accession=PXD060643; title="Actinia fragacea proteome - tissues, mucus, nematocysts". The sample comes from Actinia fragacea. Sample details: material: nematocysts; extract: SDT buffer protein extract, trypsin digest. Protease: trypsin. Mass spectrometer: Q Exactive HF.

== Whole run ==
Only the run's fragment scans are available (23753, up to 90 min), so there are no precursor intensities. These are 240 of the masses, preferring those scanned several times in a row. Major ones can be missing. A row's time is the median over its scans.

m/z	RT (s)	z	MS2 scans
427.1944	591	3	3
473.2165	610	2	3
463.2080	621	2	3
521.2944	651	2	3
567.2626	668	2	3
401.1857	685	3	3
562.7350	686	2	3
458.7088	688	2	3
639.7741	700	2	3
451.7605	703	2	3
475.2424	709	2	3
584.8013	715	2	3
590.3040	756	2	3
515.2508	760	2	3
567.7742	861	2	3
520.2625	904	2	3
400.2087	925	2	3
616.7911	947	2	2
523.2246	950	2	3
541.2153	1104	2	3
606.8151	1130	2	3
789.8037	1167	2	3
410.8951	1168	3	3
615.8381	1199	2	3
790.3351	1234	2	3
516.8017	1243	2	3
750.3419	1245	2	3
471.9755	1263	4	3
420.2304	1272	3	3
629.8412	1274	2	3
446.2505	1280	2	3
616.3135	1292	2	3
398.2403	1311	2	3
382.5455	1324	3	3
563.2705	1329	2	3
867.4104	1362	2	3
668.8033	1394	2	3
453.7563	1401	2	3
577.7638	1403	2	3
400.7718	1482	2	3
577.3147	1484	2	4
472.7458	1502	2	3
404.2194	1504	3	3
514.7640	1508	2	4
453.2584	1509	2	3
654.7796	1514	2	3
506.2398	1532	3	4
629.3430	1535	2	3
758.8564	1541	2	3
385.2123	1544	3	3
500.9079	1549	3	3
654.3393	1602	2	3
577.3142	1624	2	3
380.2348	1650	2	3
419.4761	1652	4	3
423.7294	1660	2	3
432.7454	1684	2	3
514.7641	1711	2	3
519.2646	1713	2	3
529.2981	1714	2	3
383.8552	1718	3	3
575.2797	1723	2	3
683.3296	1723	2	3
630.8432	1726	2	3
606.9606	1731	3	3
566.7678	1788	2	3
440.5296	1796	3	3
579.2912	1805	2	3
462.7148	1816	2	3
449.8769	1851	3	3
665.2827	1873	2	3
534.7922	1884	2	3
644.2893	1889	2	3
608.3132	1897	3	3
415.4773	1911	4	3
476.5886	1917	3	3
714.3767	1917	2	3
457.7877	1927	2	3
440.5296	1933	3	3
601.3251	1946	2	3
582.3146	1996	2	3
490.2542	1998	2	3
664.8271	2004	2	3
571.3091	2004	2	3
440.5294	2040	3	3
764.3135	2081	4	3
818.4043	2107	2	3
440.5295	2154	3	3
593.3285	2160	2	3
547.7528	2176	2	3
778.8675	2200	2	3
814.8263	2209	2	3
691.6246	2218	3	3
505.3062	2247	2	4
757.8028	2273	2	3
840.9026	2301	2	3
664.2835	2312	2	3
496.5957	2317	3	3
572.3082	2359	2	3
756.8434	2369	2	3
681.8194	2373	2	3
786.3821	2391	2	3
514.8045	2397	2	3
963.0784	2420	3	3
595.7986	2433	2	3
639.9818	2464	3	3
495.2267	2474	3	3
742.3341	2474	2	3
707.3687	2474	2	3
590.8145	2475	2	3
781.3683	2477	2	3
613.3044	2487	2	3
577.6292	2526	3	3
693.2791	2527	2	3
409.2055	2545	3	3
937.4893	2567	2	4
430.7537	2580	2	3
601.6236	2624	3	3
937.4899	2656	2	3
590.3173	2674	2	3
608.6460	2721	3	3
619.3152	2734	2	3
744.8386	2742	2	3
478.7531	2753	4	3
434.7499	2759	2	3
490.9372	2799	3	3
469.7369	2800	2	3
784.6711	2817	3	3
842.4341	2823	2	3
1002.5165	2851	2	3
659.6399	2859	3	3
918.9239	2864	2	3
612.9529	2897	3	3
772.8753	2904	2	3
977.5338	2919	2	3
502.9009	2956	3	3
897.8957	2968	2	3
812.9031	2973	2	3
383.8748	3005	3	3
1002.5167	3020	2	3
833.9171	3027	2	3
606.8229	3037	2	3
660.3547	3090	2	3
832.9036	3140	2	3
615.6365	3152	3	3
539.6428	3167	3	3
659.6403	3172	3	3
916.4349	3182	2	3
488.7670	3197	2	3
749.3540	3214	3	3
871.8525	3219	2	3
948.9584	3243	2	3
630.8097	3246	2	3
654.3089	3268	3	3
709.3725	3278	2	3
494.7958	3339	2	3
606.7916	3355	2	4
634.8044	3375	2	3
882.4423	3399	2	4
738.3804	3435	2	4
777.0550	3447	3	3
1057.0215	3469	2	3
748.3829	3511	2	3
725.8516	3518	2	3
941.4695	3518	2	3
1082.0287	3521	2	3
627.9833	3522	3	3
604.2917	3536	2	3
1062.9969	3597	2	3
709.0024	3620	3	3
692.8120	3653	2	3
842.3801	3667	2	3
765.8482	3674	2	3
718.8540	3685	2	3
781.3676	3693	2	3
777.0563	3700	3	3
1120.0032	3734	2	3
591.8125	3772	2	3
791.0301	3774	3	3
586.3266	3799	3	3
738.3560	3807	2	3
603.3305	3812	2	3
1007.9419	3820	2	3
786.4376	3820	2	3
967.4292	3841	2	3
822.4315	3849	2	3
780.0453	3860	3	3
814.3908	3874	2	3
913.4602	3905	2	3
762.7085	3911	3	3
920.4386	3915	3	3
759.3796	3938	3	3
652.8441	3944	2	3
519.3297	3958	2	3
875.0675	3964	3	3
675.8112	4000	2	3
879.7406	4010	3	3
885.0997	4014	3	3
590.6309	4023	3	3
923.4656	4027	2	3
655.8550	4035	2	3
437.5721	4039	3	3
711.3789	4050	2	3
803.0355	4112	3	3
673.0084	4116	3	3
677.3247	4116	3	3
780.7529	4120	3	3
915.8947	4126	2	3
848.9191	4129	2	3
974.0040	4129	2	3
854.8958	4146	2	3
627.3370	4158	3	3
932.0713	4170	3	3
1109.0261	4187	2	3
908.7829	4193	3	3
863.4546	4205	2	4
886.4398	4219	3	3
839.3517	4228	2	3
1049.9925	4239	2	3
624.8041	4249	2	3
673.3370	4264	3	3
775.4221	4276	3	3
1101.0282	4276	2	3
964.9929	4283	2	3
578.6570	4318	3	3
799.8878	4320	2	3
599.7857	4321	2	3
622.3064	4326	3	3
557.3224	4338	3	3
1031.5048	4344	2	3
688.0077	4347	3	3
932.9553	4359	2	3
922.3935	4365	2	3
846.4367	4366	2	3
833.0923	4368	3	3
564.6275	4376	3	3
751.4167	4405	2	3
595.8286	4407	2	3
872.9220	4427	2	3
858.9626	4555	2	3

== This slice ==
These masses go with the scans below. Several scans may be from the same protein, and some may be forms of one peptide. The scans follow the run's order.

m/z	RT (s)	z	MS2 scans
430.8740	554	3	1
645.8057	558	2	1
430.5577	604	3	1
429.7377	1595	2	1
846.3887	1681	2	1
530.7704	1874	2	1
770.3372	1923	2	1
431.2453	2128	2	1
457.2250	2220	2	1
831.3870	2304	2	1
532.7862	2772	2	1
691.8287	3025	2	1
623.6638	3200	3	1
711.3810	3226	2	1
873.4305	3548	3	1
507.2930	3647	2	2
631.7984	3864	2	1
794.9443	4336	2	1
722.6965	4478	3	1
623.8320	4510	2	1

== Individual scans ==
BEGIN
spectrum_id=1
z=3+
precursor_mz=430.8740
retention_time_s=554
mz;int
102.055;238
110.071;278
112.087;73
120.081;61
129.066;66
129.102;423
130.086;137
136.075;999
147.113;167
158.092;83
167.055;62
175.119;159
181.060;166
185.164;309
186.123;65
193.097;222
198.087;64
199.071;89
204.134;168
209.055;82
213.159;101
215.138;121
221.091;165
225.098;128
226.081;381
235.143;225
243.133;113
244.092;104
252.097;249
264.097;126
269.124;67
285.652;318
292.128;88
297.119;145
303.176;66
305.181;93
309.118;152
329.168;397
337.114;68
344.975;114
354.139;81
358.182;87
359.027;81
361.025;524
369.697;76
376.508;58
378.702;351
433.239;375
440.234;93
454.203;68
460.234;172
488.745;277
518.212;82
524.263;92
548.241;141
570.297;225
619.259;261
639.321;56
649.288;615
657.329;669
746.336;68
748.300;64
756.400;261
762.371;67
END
Leading candidate: ENAGYVSHGATGK
Match confidence: 0.99
From: Argininosuccinate synthase (LOC116307086, A0A6P8J0R4, Actinia tenebrosa)
Peak annotations:
* 136.075 = immonium Y
* 657.329 = y7
* 129.102 = y1-H2O
* 329.168 = y7++
* 226.081 = b2-H2O
* 433.239 = y5
* 378.702 = y8++
* 285.652 = y6++
* 110.071 = immonium H
* 488.745 = y10++
* 756.400 = y8
* 102.055 = a1
* 570.297 = y6
* 193.097 = int(GY-CO)
* 460.234 = y9++
* 204.134 = y2
* 147.113 = y1
* 221.091 = int(GY)
* 297.119 = b3-H2O
* 130.086 = y1-NH3
* 225.098 = int(SH)
* 244.092 = b2
* 305.181 = y3
* 524.263 = y11++
* 292.128 = int(AGY)
* 354.139 = b4-H2O
* 369.697 = y8-H2O++
* 129.066 = int(AG)
* 186.123 = y2-H2O
* 639.321 = y7-H2O

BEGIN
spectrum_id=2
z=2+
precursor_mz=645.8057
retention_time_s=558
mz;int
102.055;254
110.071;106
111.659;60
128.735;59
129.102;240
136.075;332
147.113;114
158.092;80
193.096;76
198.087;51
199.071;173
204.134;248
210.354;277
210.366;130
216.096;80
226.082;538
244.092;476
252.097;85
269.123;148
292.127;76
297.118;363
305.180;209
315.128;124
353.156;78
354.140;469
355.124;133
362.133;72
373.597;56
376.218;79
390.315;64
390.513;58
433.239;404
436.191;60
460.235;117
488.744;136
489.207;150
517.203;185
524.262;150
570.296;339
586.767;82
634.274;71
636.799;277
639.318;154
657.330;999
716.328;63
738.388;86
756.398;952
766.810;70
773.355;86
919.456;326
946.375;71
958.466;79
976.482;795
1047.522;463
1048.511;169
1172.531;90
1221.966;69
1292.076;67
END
The same neutral mass as scan 1, at another charge and at about the same time. Recurring here: scan 1's y3, y5, y6, y7, y8, y9++, y10++ and y11++.
Leading candidate: ENAGYVSHGATGK
Match confidence: 0.99
From: Argininosuccinate synthase (LOC116307086, A0A6P8J0R4, Actinia tenebrosa)
Peak annotations:
* 657.330 = y7
* 756.398 = y8
* 976.482 = y10
* 226.082 = b2-H2O
* 244.092 = b2
* 354.140 = b4-H2O
* 1047.522 = y11
* 433.239 = y5
* 297.118 = b3-H2O
* 570.296 = y6
* 136.075 = immonium Y
* 919.456 = y9
* 636.799 = prec-H2O++
* 102.055 = a1
* 204.134 = y2
* 129.102 = y1-H2O
* 305.180 = y3
* 517.203 = b5-H2O
* 639.318 = y7-H2O
* 524.262 = y11++
* 488.744 = y10++
* 355.124 = b4-NH3
* 315.128 = b3
* 460.235 = y9++
* 147.113 = y1
* 110.071 = immonium H
* 738.388 = y8-H2O
* 216.096 = a2
* 958.466 = y10-H2O
* 376.218 = y4
* 353.156 = int(SHGA)
* 292.127 = int(AGY)

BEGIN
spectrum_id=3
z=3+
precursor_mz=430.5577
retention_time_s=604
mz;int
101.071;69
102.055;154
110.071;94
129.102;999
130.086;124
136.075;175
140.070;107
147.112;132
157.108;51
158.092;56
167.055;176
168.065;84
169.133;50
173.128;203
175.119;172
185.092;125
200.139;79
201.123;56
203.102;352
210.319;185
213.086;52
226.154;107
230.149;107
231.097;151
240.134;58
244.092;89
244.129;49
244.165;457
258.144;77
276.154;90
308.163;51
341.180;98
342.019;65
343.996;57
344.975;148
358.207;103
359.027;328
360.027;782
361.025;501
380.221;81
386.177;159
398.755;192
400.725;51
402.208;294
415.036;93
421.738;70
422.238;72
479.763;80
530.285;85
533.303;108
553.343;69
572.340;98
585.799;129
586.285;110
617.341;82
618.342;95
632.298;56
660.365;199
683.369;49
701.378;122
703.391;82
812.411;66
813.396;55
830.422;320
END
Leading candidate: TETKEETLNPK
Match confidence: 0.99
From: Extended synaptotagmin-2-A-like isoform X1 (LOC116301742, A0A6P8IIN0, Actinia tenebrosa)
Peak annotations:
* 129.102 = y1-H2O
* 244.165 = y2
* 203.102 = a2
* 830.422 = y7
* 102.055 = immonium E
* 231.097 = b2
* 147.112 = y1
* 585.799 = y10-H2O++
* 130.086 = y1-NH3
* 701.378 = y6
* 226.154 = y2-H2O
* 358.207 = y3
* 572.340 = y5
* 341.180 = y3-NH3
* 530.285 = y9++
* 479.763 = y8++
* 812.411 = y7-H2O
* 813.396 = y7-NH3
* 213.086 = b2-H2O
* 683.369 = y6-H2O

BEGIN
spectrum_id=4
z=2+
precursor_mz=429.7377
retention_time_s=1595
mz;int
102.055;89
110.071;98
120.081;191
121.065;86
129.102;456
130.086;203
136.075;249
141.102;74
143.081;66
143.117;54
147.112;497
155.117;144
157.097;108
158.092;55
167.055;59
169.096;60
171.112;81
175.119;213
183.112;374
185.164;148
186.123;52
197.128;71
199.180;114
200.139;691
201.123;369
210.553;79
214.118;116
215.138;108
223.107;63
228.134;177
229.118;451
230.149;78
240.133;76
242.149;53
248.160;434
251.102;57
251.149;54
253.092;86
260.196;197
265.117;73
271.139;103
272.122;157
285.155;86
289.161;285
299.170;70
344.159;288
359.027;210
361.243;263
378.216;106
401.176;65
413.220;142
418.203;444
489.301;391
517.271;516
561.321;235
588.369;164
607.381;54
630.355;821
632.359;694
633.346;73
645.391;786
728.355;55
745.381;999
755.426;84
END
Leading candidate: IDLVENR
Match confidence: 0.99
From: Argininosuccinate synthase (LOC116307086, A0A6P8J0R4, Actinia tenebrosa)
Peak annotations:
* 745.381 = y6
* 630.355 = y5
* 517.271 = y4
* 229.118 = b2
* 418.203 = y3
* 201.123 = a2
* 289.161 = y2
* 175.119 = y1
* 102.055 = immonium E
* 401.176 = y3-NH3
* 728.355 = y6-NH3
* 158.092 = y1-NH3

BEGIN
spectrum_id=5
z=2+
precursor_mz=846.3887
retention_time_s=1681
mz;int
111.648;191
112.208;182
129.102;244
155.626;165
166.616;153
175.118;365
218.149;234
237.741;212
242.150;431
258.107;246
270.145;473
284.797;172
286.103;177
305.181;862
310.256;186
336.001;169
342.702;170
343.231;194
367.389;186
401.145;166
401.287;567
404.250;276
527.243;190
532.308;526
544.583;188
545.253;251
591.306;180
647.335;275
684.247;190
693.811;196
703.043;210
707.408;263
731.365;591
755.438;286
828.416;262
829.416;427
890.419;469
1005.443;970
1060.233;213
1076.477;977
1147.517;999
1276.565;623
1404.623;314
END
Leading candidate: SSLQEAADNEDGAVSAK
Match confidence: 0.99
From: Extended synaptotagmin-2-A-like isoform X1 (LOC116301742, A0A6P8IIN0, Actinia tenebrosa)
Peak annotations:
* 1147.517 = y12
* 1076.477 = y11
* 1005.443 = y10
* 305.181 = y3
* 1276.565 = y13
* 532.308 = y6
* 270.145 = b3-H2O
* 890.419 = y9
* 242.150 = int(LQ)
* 1404.623 = y14
* 404.250 = y4
* 647.335 = y7
* 545.253 = b5
* 258.107 = int(QE)
* 129.102 = y1-H2O
* 218.149 = y2
* 693.811 = y14-H2O++
* 527.243 = b5-H2O

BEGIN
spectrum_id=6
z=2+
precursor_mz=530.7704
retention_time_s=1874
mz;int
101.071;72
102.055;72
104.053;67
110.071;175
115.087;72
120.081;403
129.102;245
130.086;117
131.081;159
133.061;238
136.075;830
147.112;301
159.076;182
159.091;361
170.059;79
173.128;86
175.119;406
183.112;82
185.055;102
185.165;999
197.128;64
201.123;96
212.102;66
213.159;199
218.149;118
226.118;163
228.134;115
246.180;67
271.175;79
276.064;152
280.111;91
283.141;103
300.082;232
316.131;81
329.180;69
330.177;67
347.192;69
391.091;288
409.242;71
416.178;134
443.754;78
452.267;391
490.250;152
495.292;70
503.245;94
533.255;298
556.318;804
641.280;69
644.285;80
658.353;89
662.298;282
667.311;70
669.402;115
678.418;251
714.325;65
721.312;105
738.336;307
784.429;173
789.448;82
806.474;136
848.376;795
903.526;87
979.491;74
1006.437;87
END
Leading candidate: VIWEGEEAK
Match confidence: 0.99
From: Androgen-induced gene 1 protein-like isoform X1 (LOC116290099, A0A6P8H942, Actinia tenebrosa)
Peak annotations:
* 185.165 = a2
* 848.376 = y7
* 159.091 = immonium W
* 147.112 = y1
* 533.255 = y5
* 662.298 = y6
* 129.102 = y1-H2O
* 213.159 = b2
* 416.178 = y7-NH3++
* 218.149 = y2
* 130.086 = y1-NH3
* 201.123 = y2-NH3
* 644.285 = y6-H2O
* 102.055 = immonium E
* 329.180 = y3-H2O
* 347.192 = y3

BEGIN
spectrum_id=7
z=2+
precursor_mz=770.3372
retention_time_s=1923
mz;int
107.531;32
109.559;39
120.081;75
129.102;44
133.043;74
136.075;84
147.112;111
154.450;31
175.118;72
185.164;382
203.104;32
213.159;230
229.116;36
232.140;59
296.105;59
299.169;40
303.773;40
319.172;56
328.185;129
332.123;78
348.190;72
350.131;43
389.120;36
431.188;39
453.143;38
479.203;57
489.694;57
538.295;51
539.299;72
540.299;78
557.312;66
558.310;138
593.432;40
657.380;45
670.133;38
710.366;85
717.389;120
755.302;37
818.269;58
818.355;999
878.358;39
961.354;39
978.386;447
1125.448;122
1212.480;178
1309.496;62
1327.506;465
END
Leading candidate: IVDSFC[Carbamidomethyl]PNQC[Carbamidomethyl]SGR
Match confidence: 0.99
From: Uncharacterized protein LOC116296299 (LOC116296299, A0A6P8HXT1, Actinia tenebrosa)
Peak annotations:
* 818.355 = y7
* 1327.506 = y11
* 978.386 = y8
* 185.164 = a2
* 213.159 = b2
* 1212.480 = y10
* 328.185 = b3
* 1125.448 = y9
* 332.123 = int(DSF-H2O)
* 120.081 = immonium F
* 133.043 = immonium C(cam)
* 175.118 = y1
* 1309.496 = y11-H2O
* 232.140 = y2
* 489.694 = y8++
* 479.203 = y4
* 319.172 = y3
* 350.131 = int(DSF)
* 961.354 = y8-NH3

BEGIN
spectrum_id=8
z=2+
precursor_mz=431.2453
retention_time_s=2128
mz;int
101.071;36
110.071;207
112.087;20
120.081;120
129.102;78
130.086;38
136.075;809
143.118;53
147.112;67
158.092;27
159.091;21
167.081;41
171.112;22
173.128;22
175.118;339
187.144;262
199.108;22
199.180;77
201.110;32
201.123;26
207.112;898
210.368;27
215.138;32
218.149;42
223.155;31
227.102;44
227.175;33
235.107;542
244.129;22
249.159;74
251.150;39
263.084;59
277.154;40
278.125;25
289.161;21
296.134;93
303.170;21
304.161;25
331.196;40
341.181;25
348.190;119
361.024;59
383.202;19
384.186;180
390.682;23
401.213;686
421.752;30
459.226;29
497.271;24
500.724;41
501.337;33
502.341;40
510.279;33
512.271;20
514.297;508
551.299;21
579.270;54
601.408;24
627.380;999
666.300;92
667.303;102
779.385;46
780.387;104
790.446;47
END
Leading candidate: AYLLPER
Match confidence: 0.99
From: Extended synaptotagmin-2-A-like isoform X1 (LOC116301742, A0A6P8IIN0, Actinia tenebrosa)
Peak annotations:
* 627.380 = y5
* 207.112 = a2
* 136.075 = immonium Y
* 401.213 = y3
* 235.107 = b2
* 514.297 = y4
* 175.118 = y1
* 384.186 = y3-NH3
* 348.190 = b3
* 199.180 = int(LL-CO)
* 249.159 = int(YL-CO)
* 790.446 = y6
* 227.102 = int(PE)
* 277.154 = int(YL)
* 227.175 = int(LL)
* 158.092 = y1-NH3
* 304.161 = y2
* 497.271 = y4-NH3
* 199.108 = int(PE-CO)
* 112.087 = immonium R-NH3
* 383.202 = y3-H2O

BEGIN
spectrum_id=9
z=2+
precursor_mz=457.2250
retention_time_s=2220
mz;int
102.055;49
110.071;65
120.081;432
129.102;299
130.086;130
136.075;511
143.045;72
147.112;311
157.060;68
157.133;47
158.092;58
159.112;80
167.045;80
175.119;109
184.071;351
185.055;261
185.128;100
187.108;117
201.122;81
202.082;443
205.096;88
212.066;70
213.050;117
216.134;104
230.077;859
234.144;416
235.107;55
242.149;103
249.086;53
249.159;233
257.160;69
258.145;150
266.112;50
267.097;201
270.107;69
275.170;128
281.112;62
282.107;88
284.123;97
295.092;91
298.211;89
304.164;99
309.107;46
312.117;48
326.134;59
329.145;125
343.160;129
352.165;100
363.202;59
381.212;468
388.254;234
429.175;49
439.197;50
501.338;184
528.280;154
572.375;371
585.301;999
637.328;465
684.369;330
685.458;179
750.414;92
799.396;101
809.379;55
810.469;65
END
Leading candidate: NDVGFFSK
Match confidence: 0.99
From: Extended synaptotagmin-2-A-like isoform X1 (LOC116301742, A0A6P8IIN0, Actinia tenebrosa)
Peak annotations:
* 585.301 = y5
* 230.077 = b2
* 381.212 = y3
* 202.082 = a2
* 120.081 = immonium F
* 234.144 = y2
* 684.369 = y6
* 147.112 = y1
* 129.102 = y1-H2O
* 528.280 = y4
* 130.086 = y1-NH3
* 329.145 = b3
* 213.050 = b2-NH3
* 216.134 = y2-H2O
* 799.396 = y7
* 352.165 = int(GFF)
* 304.164 = int(VGF)
* 205.096 = int(GF)
* 212.066 = b2-H2O
* 363.202 = y3-H2O
* 235.107 = int(FS)
* 439.197 = int(GFFS)
* 312.117 = b3-NH3
Probably co-isolated: NDLAILQK [z=2] - y2 275.170, b3 343.160, y3 388.254, y4 501.338, y5 572.375, y6 685.458

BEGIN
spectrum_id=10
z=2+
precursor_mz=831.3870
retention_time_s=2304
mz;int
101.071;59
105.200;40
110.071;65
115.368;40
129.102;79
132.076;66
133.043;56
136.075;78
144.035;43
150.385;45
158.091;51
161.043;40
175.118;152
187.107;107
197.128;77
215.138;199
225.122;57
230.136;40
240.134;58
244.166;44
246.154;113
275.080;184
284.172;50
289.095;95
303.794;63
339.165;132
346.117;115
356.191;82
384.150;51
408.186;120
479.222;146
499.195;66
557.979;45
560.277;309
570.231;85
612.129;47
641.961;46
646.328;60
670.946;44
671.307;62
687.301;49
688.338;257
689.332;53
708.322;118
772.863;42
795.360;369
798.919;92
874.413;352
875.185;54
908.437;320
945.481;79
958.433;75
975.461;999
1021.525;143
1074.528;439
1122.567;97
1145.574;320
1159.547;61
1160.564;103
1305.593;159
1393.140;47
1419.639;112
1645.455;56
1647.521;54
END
Leading candidate: EINC[Carbamidomethyl]AVTWQGQEAR
Match confidence: 0.99
From: Beta-1-syntrophin-like (LOC116296603, A0A6P8HVR7, Actinia tenebrosa)
Peak annotations:
* 975.461 = y8
* 1074.528 = y9
* 874.413 = y7
* 1145.574 = y10
* 560.277 = y5
* 688.338 = y6
* 215.138 = a2
* 275.080 = int(NC[Carbamidomethyl])
* 1305.593 = y11
* 175.118 = y1
* 339.165 = b3-H2O
* 346.117 = int(NC[Carbamidomethyl]A)
* 246.154 = y2
* 1419.639 = y12
* 570.231 = b5-H2O
* 958.433 = y8-NH3
* 499.195 = b4-H2O
* 671.307 = y6-NH3
* 101.071 = immonium Q
* 225.122 = b2-H2O
* 133.043 = immonium C(cam)
* 158.091 = y1-NH3

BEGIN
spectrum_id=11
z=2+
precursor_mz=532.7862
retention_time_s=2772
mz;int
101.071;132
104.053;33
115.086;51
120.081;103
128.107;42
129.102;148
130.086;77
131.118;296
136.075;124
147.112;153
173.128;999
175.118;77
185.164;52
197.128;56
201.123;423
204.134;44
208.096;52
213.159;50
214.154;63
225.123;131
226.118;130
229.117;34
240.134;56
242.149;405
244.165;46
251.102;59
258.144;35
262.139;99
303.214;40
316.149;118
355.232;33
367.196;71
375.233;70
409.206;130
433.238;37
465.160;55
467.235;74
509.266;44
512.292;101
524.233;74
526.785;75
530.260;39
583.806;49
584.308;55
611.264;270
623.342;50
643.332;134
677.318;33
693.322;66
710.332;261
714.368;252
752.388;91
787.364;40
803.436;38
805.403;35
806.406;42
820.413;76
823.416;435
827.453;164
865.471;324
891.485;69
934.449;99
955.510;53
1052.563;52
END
Leading candidate: LQIVSDFDK
Match confidence: 0.99
From: 5'-nucleotidase (LOC116302708, A0A6P8IMA7, Actinia tenebrosa)
Peak annotations:
* 823.416 = y7
* 242.149 = b2
* 611.264 = y5
* 710.332 = y6
* 147.112 = y1
* 129.102 = y1-H2O
* 101.071 = immonium Q
* 225.123 = b2-NH3
* 409.206 = y3
* 120.081 = immonium F
* 262.139 = y2
* 934.449 = y8-NH3
* 130.086 = y1-NH3
* 467.235 = y8-H2O++
* 524.233 = y4
* 214.154 = a2
* 465.160 = int(SDFD)
* 805.403 = y7-H2O
* 355.232 = b3
Probably co-isolated: TVDIGGPQLAMHSIR [z=3] - y1 175.118, b2 201.123, b3 316.149, y3 375.233, y4 512.292, y5 643.332, y6 714.368, y7 827.453, y8 955.510, y9 1052.563

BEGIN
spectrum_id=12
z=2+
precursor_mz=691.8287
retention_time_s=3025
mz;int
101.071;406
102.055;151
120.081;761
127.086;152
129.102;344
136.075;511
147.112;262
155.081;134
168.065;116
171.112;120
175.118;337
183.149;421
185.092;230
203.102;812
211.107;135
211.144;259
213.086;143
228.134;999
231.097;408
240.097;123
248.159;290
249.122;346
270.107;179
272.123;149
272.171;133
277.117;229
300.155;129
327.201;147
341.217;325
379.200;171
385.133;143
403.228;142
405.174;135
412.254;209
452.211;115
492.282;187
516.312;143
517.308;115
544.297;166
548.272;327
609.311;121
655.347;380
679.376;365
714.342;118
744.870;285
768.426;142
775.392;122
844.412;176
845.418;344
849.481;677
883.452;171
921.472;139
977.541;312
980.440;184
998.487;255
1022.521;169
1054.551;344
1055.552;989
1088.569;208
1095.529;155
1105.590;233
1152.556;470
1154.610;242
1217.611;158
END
Leading candidate: TEGPDDIYLMTK
Match confidence: 0.99
From: Argininosuccinate synthase (LOC116307086, A0A6P8J0R4, Actinia tenebrosa)
Peak annotations:
* 203.102 = a2
* 136.075 = immonium Y
* 1152.556 = y10
* 231.097 = b2
* 655.347 = y5
* 129.102 = y1-H2O
* 548.272 = y9++
* 248.159 = y2
* 147.112 = y1
* 998.487 = y8
* 492.282 = y4
* 270.107 = b3-H2O
* 883.452 = y7
* 379.200 = y3
* 1095.529 = y9
* 102.055 = immonium E
* 213.086 = b2-H2O
* 385.133 = int(GPDD)
* 768.426 = y6
Probably co-isolated: FEQQGLYLVER [z=2] - y1 175.118, b2 277.117, y3 403.228, b3 405.174, y4 516.312, y5 679.376, y7 849.481, y8 977.541, y9 1105.590

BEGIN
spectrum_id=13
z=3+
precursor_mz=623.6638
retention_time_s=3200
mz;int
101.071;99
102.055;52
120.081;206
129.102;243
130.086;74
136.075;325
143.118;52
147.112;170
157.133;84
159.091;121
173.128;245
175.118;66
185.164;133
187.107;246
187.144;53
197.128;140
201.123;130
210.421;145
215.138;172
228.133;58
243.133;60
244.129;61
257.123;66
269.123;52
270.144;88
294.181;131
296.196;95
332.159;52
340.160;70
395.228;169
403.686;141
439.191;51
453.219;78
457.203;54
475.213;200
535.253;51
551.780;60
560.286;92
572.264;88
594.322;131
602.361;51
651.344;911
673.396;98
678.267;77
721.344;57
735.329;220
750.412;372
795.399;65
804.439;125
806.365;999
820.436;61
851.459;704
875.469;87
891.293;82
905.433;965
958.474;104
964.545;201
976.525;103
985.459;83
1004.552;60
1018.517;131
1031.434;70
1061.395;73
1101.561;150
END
Leading candidate: KGSSDPYAVITVGAQTFK
Match confidence: 0.99
From: Extended synaptotagmin-2-A-like isoform X1 (LOC116301742, A0A6P8IIN0, Actinia tenebrosa)
Peak annotations:
* 806.365 = b8
* 905.433 = b9
* 651.344 = y6
* 851.459 = y8
* 750.412 = y7
* 136.075 = immonium Y
* 173.128 = int(TV-CO)
* 129.102 = y1-H2O
* 735.329 = b7
* 120.081 = immonium F
* 964.545 = y9
* 475.213 = b5
* 215.138 = int(IT)
* 147.112 = y1
* 395.228 = y3
* 1101.561 = b11-H2O
* 403.686 = b8++
* 197.128 = int(IT-H2O)
* 594.322 = y5
* 294.181 = y2
* 1018.517 = b10
* 201.123 = int(TV)
* 101.071 = immonium Q
* 560.286 = b11++
* 572.264 = b6
* 453.219 = b9++
* 130.086 = y1-NH3
* 257.123 = int(GAQ)
* 228.133 = int(VGA)
* 457.203 = b5-H2O
* 187.144 = int(IT-CO)
* 332.159 = int(PYA)

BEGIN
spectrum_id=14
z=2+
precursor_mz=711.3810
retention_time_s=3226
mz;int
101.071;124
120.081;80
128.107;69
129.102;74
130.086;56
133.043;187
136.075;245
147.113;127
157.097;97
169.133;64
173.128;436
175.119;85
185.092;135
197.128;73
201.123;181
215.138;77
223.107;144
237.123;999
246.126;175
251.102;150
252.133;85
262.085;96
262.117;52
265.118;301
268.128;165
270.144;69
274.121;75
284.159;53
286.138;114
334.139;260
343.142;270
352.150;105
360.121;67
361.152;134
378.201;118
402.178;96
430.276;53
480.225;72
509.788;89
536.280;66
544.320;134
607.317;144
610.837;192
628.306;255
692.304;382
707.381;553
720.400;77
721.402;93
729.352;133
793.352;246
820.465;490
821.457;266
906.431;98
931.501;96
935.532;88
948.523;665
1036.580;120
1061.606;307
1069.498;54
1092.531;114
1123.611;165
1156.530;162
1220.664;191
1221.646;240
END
Leading candidate: VTC[Carbamidomethyl]LQIYNAALR
Match confidence: 0.99
From: Uncharacterized protein LOC116289461 (LOC116289461, A0A6P8HI75, Actinia tenebrosa)
Peak annotations:
* 948.523 = y8
* 707.381 = y6
* 820.465 = y7
* 173.128 = a2
* 1061.606 = y9
* 343.142 = b3-H2O
* 136.075 = immonium Y
* 1221.646 = y10
* 133.043 = immonium C(cam)
* 201.123 = b2
* 544.320 = y5
* 361.152 = b3
* 101.071 = immonium Q
* 402.178 = int(C[Carbamidomethyl]LQ)
* 931.501 = y8-NH3
* 175.119 = y1
* 430.276 = y4
Probably co-isolated: TYSYLTPDM[Oxidation]WK [z=2] - y1 147.113, b2 265.118, b3 352.150, y3 480.225, y5 692.304, y6 793.352, y7 906.431, y8 1069.498, y9 1156.530

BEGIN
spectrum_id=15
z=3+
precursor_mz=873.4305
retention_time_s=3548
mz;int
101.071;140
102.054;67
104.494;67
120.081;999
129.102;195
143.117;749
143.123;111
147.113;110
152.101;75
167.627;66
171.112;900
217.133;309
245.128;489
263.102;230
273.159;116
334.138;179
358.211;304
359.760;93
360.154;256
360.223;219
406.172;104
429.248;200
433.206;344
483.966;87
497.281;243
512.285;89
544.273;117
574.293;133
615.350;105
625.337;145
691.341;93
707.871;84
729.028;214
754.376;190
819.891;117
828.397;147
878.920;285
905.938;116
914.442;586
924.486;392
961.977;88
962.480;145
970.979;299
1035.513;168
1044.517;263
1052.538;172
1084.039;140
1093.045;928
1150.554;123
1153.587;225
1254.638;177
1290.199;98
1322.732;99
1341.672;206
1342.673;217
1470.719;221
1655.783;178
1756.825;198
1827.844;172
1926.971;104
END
Leading candidate: unidentified

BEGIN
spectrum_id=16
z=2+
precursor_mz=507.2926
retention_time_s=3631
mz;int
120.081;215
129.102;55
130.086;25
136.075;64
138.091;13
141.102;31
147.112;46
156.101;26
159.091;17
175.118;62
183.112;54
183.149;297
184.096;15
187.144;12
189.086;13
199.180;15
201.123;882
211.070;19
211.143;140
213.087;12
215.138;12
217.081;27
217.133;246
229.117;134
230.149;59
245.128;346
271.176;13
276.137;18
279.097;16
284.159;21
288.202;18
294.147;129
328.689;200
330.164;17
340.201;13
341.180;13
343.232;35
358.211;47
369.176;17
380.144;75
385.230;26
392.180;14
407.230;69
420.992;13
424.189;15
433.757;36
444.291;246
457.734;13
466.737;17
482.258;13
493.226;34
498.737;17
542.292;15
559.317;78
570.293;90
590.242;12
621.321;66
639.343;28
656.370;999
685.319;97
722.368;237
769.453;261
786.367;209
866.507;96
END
Leading candidate: FPLPDGVLR
Match confidence: 0.99
From: Extended synaptotagmin-2-A-like isoform X1 (LOC116301742, A0A6P8IIN0, Actinia tenebrosa)
Peak annotations:
* 656.370 = y6
* 245.128 = b2
* 183.149 = int(PL-CO)
* 769.453 = y7
* 444.291 = y4
* 217.133 = a2
* 120.081 = immonium F
* 328.689 = y6++
* 211.143 = int(PL)
* 866.507 = y8
* 570.293 = b5
* 559.317 = y5
* 175.118 = y1
* 358.211 = b3
* 433.757 = y8++
* 639.343 = y6-NH3
* 385.230 = y7++
* 288.202 = y2
* 369.176 = int(PDGV)
* 542.292 = y5-NH3
* 482.258 = int(PDGVL)
* 340.201 = b3-H2O
* 271.176 = y2-NH3
* 213.087 = int(PD)

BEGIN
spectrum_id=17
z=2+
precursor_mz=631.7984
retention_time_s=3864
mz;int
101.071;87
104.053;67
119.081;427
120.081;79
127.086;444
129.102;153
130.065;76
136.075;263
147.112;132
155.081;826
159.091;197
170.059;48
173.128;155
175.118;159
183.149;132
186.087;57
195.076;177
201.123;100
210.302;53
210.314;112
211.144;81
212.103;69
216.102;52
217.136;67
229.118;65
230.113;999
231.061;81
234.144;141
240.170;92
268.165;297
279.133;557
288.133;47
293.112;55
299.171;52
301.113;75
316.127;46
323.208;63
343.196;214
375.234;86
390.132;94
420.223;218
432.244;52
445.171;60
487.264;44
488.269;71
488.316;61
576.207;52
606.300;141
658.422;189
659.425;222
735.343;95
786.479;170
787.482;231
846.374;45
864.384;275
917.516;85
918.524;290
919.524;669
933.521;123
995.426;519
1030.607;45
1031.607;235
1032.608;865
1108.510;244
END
Leading candidate: GPLMEEWWSK
Match confidence: 0.99
From: 5'-nucleotidase (LOC116302708, A0A6P8IMA7, Actinia tenebrosa)
Peak annotations:
* 155.081 = b2
* 995.426 = y7
* 127.086 = a2
* 268.165 = b3
* 864.384 = y6
* 1108.510 = y8
* 420.223 = y3
* 159.091 = immonium W
* 129.102 = y1-H2O
* 234.144 = y2
* 606.300 = y4
* 147.112 = y1
* 735.343 = y5
* 390.132 = int(MEE)
* 240.170 = a3
* 104.053 = immonium M
* 445.171 = int(EEW)
* 576.207 = int(MEEW)
* 846.374 = y6-H2O
Probably co-isolated: TQIMQGLLSIR [z=2] - y1 175.118, b2 230.113, b3 343.196, y3 375.234, y4 488.316, y6 658.422, y7 786.479, y8 917.516, y9 1030.607

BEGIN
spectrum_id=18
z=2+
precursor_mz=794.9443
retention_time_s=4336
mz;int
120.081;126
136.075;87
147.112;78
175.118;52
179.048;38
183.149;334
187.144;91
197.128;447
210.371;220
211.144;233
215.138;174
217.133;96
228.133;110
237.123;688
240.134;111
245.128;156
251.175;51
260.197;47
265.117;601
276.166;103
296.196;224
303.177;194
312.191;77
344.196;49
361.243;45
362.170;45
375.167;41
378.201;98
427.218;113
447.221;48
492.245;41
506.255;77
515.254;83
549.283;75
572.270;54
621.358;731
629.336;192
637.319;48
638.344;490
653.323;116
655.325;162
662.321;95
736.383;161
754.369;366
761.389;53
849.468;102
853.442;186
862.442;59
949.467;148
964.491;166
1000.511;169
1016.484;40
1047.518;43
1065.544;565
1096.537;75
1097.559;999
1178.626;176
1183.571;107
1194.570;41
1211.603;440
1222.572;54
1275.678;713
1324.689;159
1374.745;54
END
Leading candidate: ITVPLTDIDPYTLK
Match confidence: 0.99
From: Extended synaptotagmin-2-A-like isoform X1 (LOC116301742, A0A6P8IIN0, Actinia tenebrosa)
Peak annotations:
* 621.358 = y5
* 1275.678 = y11
* 1065.544 = y9
* 638.344 = y11++
* 197.128 = b2-H2O
* 296.196 = b3-H2O
* 629.336 = y11-H2O++
* 1178.626 = y10
* 215.138 = b2
* 964.491 = y8
* 655.325 = int(PLTDID)
* 736.383 = y6
* 427.218 = int(PLTD)
* 849.468 = y7
* 378.201 = int(YTL)
* 187.144 = a2
* 136.075 = immonium Y
* 147.112 = y1
* 312.191 = int(PLT)
* 1374.745 = y12
* 260.197 = y2
* 361.243 = y3
* 362.170 = int(PYT)
Probably co-isolated: GTVFSFSTVFPDQR [z=2] - y1 175.118, y2 303.177, b5 492.245, y4 515.254, y5 662.321, y6 761.389, y7 862.442, y8 949.467, y9 1096.537, y10 1183.571

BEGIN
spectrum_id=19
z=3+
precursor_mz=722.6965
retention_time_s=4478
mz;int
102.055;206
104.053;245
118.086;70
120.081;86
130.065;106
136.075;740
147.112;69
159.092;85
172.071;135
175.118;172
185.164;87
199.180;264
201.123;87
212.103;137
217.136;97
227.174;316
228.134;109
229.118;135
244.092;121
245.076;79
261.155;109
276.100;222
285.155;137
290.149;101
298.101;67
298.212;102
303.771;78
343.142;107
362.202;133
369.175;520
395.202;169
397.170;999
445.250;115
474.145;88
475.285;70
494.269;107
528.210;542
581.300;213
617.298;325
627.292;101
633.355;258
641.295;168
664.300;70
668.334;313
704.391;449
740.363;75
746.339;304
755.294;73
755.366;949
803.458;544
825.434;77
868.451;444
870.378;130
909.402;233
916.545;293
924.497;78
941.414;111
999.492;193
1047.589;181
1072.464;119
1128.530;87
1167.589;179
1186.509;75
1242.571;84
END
Leading candidate: LLAPATEEVNEMLSSSVGYR
Match confidence: 0.99
From: Beta-1-syntrophin-like (LOC116296603, A0A6P8HVR7, Actinia tenebrosa)
Peak annotations:
* 755.366 = y7
* 136.075 = immonium Y
* 868.451 = y8
* 227.174 = b2
* 668.334 = y6
* 199.180 = a2
* 104.053 = immonium M
* 581.300 = y5
* 102.055 = immonium E
* 999.492 = y9
* 1167.589 = b11
* 175.118 = y1
* 395.202 = y3
* 494.269 = y4
* 298.212 = b3
* 627.292 = int(PATEEV)
* 1128.530 = y10
* 1242.571 = y11
* 924.497 = b9
* 825.434 = b8

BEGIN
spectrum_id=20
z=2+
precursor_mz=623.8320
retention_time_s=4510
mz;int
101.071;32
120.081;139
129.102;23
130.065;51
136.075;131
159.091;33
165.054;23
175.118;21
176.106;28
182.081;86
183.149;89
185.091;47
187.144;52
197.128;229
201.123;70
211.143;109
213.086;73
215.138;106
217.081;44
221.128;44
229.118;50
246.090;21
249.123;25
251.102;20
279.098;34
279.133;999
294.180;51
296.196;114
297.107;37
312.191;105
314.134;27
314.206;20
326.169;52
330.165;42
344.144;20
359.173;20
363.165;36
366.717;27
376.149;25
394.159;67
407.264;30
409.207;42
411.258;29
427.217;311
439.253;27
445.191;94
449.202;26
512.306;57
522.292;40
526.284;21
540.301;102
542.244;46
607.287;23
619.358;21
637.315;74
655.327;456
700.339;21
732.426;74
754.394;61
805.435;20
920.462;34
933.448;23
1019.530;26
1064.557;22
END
Compared with scan 18, the neutral mass is about 342.22 Da lighter. Shared peaks include scan 18's b2. Moved by the same mass: scan 18's y5 to 279.133 (y2 here), y6 to 394.159 (y3 here), y11 to 933.448 (y8 here).
Leading candidate: ITVPLTDIDPY
Match confidence: 0.99
From: Extended synaptotagmin-2-A-like isoform X1 (LOC116301742, A0A6P8IIN0, Actinia tenebrosa)
Peak annotations:
* 279.133 = y2
* 655.327 = int(PLTDID)
* 427.217 = int(PLTD)
* 197.128 = b2-H2O
* 136.075 = immonium Y
* 296.196 = b3-H2O
* 215.138 = b2
* 312.191 = int(PLT)
* 540.301 = int(PLTDI)
* 445.191 = int(TDID)
* 182.081 = y1
* 394.159 = y3
* 326.169 = int(IDP)
* 187.144 = a2
* 294.180 = int(PLT-H2O)
* 330.165 = int(LTD)
* 411.258 = b4
* 376.149 = y3-H2O
* 933.448 = y8
* 314.206 = b3
* 344.144 = int(DID)

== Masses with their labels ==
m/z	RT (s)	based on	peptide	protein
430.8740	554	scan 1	ENAGYVSHGATGK	Argininosuccinate synthase (A0A6P8J0R4)
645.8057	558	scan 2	ENAGYVSHGATGK	Argininosuccinate synthase (A0A6P8J0R4)
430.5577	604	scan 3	TETKEETLNPK	Extended synaptotagmin-2-A-like isoform X1 (A0A6P8IIN0)
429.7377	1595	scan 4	IDLVENR	Argininosuccinate synthase (A0A6P8J0R4)
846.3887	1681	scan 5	SSLQEAADNEDGAVSAK	Extended synaptotagmin-2-A-like isoform X1 (A0A6P8IIN0)
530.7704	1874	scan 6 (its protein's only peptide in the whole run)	VIWEGEEAK	Androgen-induced gene 1 protein-like isoform X1 (A0A6P8H942) (rests on one peptide)
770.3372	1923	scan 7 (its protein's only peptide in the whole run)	IVDSFC[Carbamidomethyl]PNQC[Carbamidomethyl]SGR	Uncharacterized protein LOC116296299 (A0A6P8HXT1) (rests on one peptide)
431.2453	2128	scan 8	AYLLPER	Extended synaptotagmin-2-A-like isoform X1 (A0A6P8IIN0)
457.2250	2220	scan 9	NDVGFFSK	Extended synaptotagmin-2-A-like isoform X1 (A0A6P8IIN0)
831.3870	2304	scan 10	EINC[Carbamidomethyl]AVTWQGQEAR	Beta-1-syntrophin-like (A0A6P8HVR7)
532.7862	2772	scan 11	LQIVSDFDK	5'-nucleotidase (A0A6P8IMA7)
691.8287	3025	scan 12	TEGPDDIYLMTK	Argininosuccinate synthase (A0A6P8J0R4)
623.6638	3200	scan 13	KGSSDPYAVITVGAQTFK	Extended synaptotagmin-2-A-like isoform X1 (A0A6P8IIN0)
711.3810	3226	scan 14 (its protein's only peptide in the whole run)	VTC[Carbamidomethyl]LQIYNAALR	Uncharacterized protein LOC116289461 (A0A6P8HI75) (rests on one peptide)
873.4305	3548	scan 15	unknown	-
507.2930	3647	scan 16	FPLPDGVLR	Extended synaptotagmin-2-A-like isoform X1 (A0A6P8IIN0)
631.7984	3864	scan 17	GPLMEEWWSK	5'-nucleotidase (A0A6P8IMA7)
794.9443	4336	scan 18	ITVPLTDIDPYTLK	Extended synaptotagmin-2-A-like isoform X1 (A0A6P8IIN0)
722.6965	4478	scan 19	LLAPATEEVNEMLSSSVGYR	Beta-1-syntrophin-like (A0A6P8HVR7)
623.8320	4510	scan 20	ITVPLTDIDPY	Extended synaptotagmin-2-A-like isoform X1 (A0A6P8IIN0)

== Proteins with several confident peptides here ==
- Scans 1, 2, 4 and 12: 3 peptides of Argininosuccinate synthase (LOC116307086, A0A6P8J0R4, Actinia tenebrosa). These scans cover residues 120-132, 211-222 and 277-283 of its 423 residues.
- Scans 3, 5, 8, 9, 13, 16, 18 and 20: 8 peptides of Extended synaptotagmin-2-A-like isoform X1 (LOC116301742, A0A6P8IIN0, Actinia tenebrosa). These scans cover residues 99-115, 300-322, 341-369, 682-688 and 731-738 of its 772 residues.
- Scans 10 and 19: 2 peptides of Beta-1-syntrophin-like (LOC116296603, A0A6P8HVR7, Actinia tenebrosa). These scans cover residues 247-266 and 388-401 of its 488 residues.
- Scans 11 and 17: 2 peptides of 5'-nucleotidase (LOC116302708, A0A6P8IMA7, Actinia tenebrosa). These scans cover residues 78-86 and 140-149 of its 331 residues.